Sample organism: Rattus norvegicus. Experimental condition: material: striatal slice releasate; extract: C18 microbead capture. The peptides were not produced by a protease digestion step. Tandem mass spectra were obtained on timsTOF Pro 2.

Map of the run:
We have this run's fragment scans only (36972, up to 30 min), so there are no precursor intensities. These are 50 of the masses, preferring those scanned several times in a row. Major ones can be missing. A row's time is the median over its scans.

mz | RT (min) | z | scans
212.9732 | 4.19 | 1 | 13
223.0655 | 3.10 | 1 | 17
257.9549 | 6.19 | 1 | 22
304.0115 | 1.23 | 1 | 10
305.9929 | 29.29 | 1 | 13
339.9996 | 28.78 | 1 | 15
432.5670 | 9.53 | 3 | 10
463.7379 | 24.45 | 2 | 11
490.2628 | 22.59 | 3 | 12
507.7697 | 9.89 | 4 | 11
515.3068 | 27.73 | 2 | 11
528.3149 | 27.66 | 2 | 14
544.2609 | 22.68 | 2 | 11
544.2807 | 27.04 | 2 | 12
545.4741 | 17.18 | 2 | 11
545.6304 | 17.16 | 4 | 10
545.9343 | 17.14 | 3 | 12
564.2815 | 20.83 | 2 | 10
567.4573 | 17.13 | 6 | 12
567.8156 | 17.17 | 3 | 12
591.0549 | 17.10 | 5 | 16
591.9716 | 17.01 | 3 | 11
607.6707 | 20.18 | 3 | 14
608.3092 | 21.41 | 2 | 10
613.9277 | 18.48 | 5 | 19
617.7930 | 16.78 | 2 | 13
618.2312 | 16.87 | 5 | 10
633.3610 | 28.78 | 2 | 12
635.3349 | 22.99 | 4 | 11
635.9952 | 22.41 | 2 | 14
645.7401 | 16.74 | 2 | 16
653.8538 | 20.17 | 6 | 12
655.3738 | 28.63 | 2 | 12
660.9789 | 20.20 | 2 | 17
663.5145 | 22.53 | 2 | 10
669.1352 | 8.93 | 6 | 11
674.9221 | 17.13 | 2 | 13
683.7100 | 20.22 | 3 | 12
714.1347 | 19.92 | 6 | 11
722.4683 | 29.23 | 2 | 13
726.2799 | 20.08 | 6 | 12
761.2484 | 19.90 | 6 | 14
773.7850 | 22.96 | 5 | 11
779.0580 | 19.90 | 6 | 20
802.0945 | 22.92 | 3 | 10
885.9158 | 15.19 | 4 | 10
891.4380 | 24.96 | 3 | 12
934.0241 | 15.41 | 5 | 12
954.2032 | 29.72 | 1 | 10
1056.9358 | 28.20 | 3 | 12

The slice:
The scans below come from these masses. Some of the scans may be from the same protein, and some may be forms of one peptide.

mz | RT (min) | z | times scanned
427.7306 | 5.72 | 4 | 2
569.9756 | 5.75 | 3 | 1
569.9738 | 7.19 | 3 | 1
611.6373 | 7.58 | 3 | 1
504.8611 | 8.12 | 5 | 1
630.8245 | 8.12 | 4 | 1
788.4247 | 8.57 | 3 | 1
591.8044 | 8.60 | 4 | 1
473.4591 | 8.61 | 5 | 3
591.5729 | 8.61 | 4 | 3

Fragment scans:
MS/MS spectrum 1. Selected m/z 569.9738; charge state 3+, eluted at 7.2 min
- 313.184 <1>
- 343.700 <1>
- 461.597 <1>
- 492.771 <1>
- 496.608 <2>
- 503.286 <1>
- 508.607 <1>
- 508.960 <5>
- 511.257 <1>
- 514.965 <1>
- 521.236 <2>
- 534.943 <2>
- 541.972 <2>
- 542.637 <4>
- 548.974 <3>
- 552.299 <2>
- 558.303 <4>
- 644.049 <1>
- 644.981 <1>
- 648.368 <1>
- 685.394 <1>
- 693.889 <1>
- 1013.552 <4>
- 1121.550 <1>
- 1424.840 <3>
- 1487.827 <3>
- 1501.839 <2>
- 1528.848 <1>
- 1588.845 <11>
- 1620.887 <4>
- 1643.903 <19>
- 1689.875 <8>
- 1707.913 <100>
Sequence: SPKKKESVEKAM[+15.9949]KTT
How sure: probable, 90%
Fragment ions:
* 313.184 = b3
* 1013.552 = b9
* 1121.550 = y10-H2O
* 1487.827 = b13
* 1588.845 = b14
* 1620.887 = y14
* 1707.913 = prec

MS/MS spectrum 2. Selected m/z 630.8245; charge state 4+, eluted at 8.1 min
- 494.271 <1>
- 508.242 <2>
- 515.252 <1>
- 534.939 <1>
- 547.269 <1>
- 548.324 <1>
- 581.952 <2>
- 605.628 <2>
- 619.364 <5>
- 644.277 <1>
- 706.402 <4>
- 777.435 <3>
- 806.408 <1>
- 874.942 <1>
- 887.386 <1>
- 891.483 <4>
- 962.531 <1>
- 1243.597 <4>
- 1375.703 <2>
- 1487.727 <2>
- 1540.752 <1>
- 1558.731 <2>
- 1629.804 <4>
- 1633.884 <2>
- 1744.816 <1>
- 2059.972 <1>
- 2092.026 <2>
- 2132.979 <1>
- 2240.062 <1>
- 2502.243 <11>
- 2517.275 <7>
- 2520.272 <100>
Sequence: ATRGEEKDKETKNAANASASKSVK
How sure: confident, 99%
Fragment ions:
* 508.242 = b9²⁺
* 515.252 = b5
* 548.324 = y5
* 581.952 = b16³⁺
* 605.628 = b17³⁺
* 619.364 = y6
* 644.277 = b6
* 706.402 = y7
* 777.435 = y8
* 806.408 = b15-H2O²⁺
* 874.942 = y17²⁺
* 887.386 = b8
* 891.483 = y9
* 962.531 = y10
* 1487.727 = b13
* 1540.752 = b14-H2O
* 1558.731 = b14
* 1629.804 = b15
* 1633.884 = y16
* 2059.972 = b20
* 2520.272 = prec

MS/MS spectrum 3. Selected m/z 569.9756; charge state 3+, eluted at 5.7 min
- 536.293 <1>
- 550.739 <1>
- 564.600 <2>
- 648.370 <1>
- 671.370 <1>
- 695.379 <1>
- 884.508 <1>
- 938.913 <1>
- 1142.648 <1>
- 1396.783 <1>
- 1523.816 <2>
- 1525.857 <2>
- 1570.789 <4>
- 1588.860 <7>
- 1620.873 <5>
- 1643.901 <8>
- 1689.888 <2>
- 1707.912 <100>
Sequence: SPKKKESVEKAM[+15.9949]KTT
How sure: probable, 90%
Fragment ions:
* 671.370 = b12-H2O²⁺
* 695.379 = y6
* 884.508 = b8
* 1523.816 = y13
* 1570.789 = b14-H2O
* 1588.860 = b14
* 1620.873 = y14
* 1707.912 = prec

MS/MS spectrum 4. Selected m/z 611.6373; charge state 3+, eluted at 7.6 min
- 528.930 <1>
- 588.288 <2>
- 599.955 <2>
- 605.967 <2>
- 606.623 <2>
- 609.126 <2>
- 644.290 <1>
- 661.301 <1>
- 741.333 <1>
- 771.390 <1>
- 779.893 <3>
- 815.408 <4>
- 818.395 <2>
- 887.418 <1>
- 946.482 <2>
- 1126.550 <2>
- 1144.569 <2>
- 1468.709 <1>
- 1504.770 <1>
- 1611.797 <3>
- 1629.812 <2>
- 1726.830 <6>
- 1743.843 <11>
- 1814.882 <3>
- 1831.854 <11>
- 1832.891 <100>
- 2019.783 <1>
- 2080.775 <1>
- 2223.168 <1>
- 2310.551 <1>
Sequence: ATRGEEKDKETKNAANA
How sure: confident, 99%
Fragment ions:
* 605.967 = prec-NH3³⁺
* 644.290 = b6
* 771.390 = b14-NH3²⁺
* 779.893 = b14²⁺
* 815.408 = b15²⁺
* 818.395 = y8
* 887.418 = b8
* 946.482 = y9
* 1126.550 = b10-H2O
* 1144.569 = b10
* 1611.797 = b15-H2O
* 1629.812 = b15
* 1726.830 = b16-NH3
* 1743.843 = b16
* 1832.891 = prec

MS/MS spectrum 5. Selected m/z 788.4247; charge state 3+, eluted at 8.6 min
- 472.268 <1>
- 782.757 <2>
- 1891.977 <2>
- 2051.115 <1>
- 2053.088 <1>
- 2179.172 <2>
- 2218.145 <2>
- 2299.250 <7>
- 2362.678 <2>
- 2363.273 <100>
Sequence: SPKKKESVEKAM[+15.9949]KTTTTPEVK
How sure: possible, 60%
Fragment ions:
* 472.268 = y4
* 782.757 = prec-NH3³⁺
* 1891.977 = b17
* 2051.115 = y18
* 2179.172 = y19
* 2363.273 = prec

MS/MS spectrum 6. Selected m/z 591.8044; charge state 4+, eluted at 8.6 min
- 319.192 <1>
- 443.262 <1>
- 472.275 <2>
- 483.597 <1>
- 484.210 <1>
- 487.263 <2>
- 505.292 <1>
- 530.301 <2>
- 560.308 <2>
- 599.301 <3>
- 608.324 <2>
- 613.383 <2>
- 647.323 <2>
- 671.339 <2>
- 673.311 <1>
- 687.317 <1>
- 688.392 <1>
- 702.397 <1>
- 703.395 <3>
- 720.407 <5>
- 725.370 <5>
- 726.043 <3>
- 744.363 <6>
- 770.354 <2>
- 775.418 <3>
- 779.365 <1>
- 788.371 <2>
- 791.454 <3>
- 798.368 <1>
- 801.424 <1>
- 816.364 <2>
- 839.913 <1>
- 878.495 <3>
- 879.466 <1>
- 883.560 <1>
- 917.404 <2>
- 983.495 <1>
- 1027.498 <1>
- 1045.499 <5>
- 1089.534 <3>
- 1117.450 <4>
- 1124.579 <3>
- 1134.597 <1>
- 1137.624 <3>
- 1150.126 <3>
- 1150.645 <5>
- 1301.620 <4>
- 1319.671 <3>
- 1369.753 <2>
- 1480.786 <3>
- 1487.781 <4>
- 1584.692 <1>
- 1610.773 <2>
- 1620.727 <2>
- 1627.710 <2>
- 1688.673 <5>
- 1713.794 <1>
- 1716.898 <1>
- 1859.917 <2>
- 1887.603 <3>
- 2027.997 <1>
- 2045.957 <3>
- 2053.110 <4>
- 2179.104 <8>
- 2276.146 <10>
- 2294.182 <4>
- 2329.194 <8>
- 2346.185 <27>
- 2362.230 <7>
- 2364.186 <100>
Sequence: GEEKDKETKNAANASASKSVKTA
How sure: confident, 99%
Fragment ions:
* 319.192 = y3
* 505.292 = y5
* 687.317 = b6
* 702.397 = y7-H2O
* 703.395 = y7-NH3
* 720.407 = y7
* 725.370 = b21³⁺
* 788.371 = a7
* 791.454 = y8
* 798.368 = b7-H2O
* 816.364 = b7
* 878.495 = y9
* 917.404 = b8
* 1027.498 = b9-H2O
* 1045.499 = b9
* 1089.534 = y21²⁺
* 1134.597 = y12
* 1301.620 = b12
* 1319.671 = y14
* 1627.710 = b16-NH3
* 1713.794 = b17-H2O
* 1859.917 = b18
* 2027.997 = b20-H2O
* 2045.957 = b20
* 2364.186 = prec

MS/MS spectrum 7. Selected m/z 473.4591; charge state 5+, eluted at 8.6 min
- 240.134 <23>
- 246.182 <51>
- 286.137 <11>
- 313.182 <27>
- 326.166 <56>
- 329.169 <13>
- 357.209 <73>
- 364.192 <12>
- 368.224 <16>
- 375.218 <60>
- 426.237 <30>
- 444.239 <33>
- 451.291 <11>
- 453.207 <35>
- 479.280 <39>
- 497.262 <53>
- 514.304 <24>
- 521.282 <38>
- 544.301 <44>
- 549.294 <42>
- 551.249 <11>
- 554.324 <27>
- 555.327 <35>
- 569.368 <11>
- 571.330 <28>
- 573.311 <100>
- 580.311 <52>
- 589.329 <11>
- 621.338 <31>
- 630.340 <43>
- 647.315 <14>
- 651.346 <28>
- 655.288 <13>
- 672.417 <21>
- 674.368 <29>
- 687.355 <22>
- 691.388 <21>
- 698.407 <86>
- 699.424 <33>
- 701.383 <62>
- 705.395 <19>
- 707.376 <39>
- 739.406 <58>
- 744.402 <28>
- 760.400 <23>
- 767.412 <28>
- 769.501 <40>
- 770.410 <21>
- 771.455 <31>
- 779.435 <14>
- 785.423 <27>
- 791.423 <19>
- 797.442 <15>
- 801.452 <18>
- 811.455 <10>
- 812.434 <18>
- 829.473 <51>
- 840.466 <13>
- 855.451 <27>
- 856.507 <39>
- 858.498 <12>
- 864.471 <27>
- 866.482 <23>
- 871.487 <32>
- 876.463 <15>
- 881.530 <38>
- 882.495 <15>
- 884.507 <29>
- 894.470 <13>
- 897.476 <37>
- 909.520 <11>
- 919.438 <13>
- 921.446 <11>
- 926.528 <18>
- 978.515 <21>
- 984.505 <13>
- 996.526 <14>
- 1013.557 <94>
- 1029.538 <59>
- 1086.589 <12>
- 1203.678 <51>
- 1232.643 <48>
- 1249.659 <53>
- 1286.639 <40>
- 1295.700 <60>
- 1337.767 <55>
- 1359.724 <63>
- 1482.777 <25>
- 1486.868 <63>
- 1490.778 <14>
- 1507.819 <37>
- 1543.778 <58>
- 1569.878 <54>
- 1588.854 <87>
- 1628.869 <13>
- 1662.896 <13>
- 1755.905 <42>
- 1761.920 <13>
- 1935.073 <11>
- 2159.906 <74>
Relative to scan 1, the neutral mass is about 655.36 Da heavier. The peaks in common include scan 1's b3, b9 and b14.
Sequence: SPKKKESVEKAM[+15.9949]KTTTTPEVK
How sure: confident, 99%
Fragment ions:
* 246.182 = y2
* 313.182 = b3
* 326.166 = int PEV
* 329.169 = y6-NH3²⁺
* 357.209 = y3-H2O
* 375.218 = y3
* 444.239 = int KESV
* 555.327 = y5-H2O
* 569.368 = b5
* 571.330 = b10²⁺
* 573.311 = y5
* 674.368 = y6
* 698.407 = b6
* 744.402 = b13²⁺
* 767.412 = b7-H2O
* 785.423 = b7
* 856.507 = a8
* 866.482 = b8-H2O
* 876.463 = y8
* 884.507 = b8
* 996.526 = b9-NH3
* 1013.557 = b9
* 1295.700 = b12-CH4SO
* 1359.724 = b12
* 1588.854 = b14

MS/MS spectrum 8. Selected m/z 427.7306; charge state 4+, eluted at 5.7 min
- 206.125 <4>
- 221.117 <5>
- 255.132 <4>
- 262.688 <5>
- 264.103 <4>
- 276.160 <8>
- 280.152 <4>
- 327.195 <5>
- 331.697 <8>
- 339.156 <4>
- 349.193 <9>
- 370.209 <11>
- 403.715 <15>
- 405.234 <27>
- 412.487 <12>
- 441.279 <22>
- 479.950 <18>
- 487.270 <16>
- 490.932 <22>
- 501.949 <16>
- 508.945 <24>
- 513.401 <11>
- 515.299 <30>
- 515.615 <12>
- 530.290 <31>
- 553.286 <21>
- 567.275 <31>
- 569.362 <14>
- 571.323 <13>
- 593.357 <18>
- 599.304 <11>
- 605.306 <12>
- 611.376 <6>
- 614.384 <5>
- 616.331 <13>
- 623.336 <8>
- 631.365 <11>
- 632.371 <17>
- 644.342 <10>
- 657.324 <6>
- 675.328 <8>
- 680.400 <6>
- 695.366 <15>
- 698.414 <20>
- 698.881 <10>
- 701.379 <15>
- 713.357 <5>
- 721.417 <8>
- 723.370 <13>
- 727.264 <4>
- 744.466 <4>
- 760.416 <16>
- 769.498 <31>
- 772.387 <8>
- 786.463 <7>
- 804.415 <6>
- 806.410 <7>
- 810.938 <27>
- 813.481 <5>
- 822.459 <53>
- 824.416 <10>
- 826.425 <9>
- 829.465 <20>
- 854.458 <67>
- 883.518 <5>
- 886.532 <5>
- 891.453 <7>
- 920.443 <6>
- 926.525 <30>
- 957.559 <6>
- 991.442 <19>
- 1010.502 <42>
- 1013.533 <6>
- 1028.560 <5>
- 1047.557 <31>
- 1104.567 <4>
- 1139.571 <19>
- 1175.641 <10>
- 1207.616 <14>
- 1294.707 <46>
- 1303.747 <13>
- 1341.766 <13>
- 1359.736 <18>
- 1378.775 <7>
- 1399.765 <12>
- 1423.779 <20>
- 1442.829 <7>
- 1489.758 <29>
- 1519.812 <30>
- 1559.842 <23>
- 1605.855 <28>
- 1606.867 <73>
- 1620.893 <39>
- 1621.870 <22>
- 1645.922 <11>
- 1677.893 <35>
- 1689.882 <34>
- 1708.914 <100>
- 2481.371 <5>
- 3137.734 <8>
Relative to scan 7, this peptide measures about 655.37 Da lighter. The peaks in common include scan 7's b5, b6, b10²⁺ and b12.
Sequence: SPKKKESVEKAM[+15.9949]KTT
How sure: confident, 99%
Fragment ions:
* 221.117 = y2
* 349.193 = y3
* 403.715 = y7-H2O²⁺
* 441.279 = b4
* 530.290 = b14³⁺
* 567.275 = y5
* 569.362 = b5
* 571.323 = b10²⁺
* 611.376 = int PKKKE
* 631.365 = y6-CH4SO
* 680.400 = b6-H2O
* 695.366 = y6
* 698.414 = b6
* 760.416 = y7-CH4SO
* 806.410 = y7-H2O
* 810.938 = y14²⁺
* 824.416 = y7
* 854.458 = prec²⁺
* 1010.502 = y9
* 1013.533 = b9
* 1139.571 = y10
* 1359.736 = b12
* 1620.893 = y14
* 1621.870 = y14 iso1

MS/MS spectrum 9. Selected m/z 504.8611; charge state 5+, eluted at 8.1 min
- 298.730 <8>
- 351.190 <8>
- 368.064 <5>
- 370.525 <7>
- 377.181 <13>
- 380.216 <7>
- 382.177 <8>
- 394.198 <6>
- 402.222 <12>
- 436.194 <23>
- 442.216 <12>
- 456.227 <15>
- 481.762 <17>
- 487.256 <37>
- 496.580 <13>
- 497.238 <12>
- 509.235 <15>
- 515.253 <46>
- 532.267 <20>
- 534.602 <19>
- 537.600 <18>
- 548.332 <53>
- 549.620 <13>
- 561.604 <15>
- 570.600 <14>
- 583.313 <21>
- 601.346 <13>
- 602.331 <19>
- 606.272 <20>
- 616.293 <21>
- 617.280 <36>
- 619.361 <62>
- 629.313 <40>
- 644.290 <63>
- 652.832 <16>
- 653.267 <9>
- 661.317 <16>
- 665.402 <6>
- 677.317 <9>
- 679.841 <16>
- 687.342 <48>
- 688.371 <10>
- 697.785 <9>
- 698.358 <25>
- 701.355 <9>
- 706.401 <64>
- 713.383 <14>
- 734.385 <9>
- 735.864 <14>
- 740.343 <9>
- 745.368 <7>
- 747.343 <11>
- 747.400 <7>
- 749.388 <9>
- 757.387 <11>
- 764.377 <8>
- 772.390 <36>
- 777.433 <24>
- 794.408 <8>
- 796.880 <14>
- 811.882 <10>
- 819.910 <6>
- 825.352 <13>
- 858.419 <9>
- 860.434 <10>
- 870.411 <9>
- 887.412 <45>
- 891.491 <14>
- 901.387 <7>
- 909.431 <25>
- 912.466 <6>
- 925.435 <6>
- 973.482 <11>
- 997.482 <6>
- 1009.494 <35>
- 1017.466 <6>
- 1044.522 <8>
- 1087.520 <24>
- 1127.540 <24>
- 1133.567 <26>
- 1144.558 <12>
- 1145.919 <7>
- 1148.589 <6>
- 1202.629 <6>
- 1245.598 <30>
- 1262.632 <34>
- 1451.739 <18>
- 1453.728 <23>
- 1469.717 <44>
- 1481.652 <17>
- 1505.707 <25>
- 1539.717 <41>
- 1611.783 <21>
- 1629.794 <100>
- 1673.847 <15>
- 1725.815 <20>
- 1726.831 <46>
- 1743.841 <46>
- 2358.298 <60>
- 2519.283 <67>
The same neutral mass as scan 2, at another charge and at about the same time. Shared peaks include scan 2's b5, b6, b15, y5, y6, y7, y8 and y9.
Sequence: ATRGEEKDKETKNAANASASKSVK
How sure: confident, 99%
Fragment ions:
* 380.216 = y8-H2O²⁺
* 382.177 = b10³⁺
* 481.762 = y10²⁺
* 487.256 = a5
* 496.580 = b13³⁺
* 497.238 = b5-H2O
* 515.253 = b5
* 548.332 = y5
* 601.346 = y6-H2O
* 602.331 = y6-NH3
* 616.293 = a6
* 619.361 = y6
* 644.290 = b6
* 687.342 = b12²⁺
* 706.401 = y7
* 735.864 = b13-NH3²⁺
* 772.390 = b7
* 777.433 = y8
* 887.412 = b8
* 891.491 = y9
* 997.482 = b9-H2O
* 1087.520 = y21-H2O²⁺
* 1127.540 = b10-NH3
* 1144.558 = b10
* 1245.598 = b11
* 1469.717 = b13-H2O
* 1611.783 = b15-H2O
* 1629.794 = b15
* 1725.815 = b16-H2O
* 1726.831 = b16-NH3
* 1743.841 = b16

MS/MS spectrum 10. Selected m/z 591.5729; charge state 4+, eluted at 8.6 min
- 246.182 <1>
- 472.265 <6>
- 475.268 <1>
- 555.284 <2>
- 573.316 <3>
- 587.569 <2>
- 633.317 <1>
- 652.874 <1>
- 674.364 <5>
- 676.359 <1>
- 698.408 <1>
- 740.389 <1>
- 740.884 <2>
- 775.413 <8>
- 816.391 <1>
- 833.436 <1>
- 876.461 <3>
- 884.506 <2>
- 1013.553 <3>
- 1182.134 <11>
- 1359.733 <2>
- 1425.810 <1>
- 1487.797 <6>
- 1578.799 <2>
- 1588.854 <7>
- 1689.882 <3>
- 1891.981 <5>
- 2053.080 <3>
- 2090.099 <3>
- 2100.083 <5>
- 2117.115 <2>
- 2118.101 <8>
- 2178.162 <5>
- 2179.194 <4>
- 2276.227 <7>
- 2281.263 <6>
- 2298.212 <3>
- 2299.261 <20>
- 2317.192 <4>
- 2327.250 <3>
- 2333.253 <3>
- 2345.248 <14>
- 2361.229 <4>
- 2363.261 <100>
Same neutral mass as scan 7, at another charge and at about the same time. Recurring here: scan 7's b8, b9, b12, b14, y2, y5, y6 and y8.
Sequence: SPKKKESVEKAM[+15.9949]KTTTTPEVK
How sure: confident, 99%
Fragment ions:
* 246.182 = y2
* 472.265 = y4
* 475.268 = int KAM[+15.9949]K
* 573.316 = y5
* 674.364 = y6
* 698.408 = b6
* 740.389 = y13²⁺
* 740.884 = y13²⁺ iso1
* 775.413 = y7
* 833.436 = y15²⁺
* 876.461 = y8
* 884.506 = b8
* 1013.553 = b9
* 1182.134 = prec²⁺
* 1359.733 = b12
* 1487.797 = b13
* 1578.799 = y14
* 1588.854 = b14
* 1689.882 = b15
* 1891.981 = b17
* 2090.099 = a19
* 2100.083 = b19-H2O
* 2118.101 = b19
* 2179.194 = y19
* 2276.227 = y20
* 2363.261 = prec

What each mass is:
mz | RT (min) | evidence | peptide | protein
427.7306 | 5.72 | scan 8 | SPKKKESVEKAM[+15.9949]KTT | Map1b
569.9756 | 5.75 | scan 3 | SPKKKESVEKAM[+15.9949]KTT | Map1b
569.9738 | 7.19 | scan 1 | SPKKKESVEKAM[+15.9949]KTT | Map1b
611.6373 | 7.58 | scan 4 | ATRGEEKDKETKNAANA | Map1b
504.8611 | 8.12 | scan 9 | ATRGEEKDKETKNAANASASKSVK | Map1b
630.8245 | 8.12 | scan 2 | ATRGEEKDKETKNAANASASKSVK | Map1b
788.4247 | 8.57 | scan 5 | SPKKKESVEKAM[+15.9949]KTTTTPEVK (uncertain) | Map1b, if the peptide is right
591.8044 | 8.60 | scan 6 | GEEKDKETKNAANASASKSVKTA | Map1b
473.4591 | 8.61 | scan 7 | SPKKKESVEKAM[+15.9949]KTTTTPEVK | Map1b
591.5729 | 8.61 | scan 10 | SPKKKESVEKAM[+15.9949]KTTTTPEVK | Map1b

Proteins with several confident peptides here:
- Scans 1, 2, 3, 4, 6, 7, 8, 9 and 10: 5 peptides of Microtubule-associated protein 1B (Map1b, P15205). These scans cover residues 2282-2328 of its 2461 residues. Scan 5 may belong here too.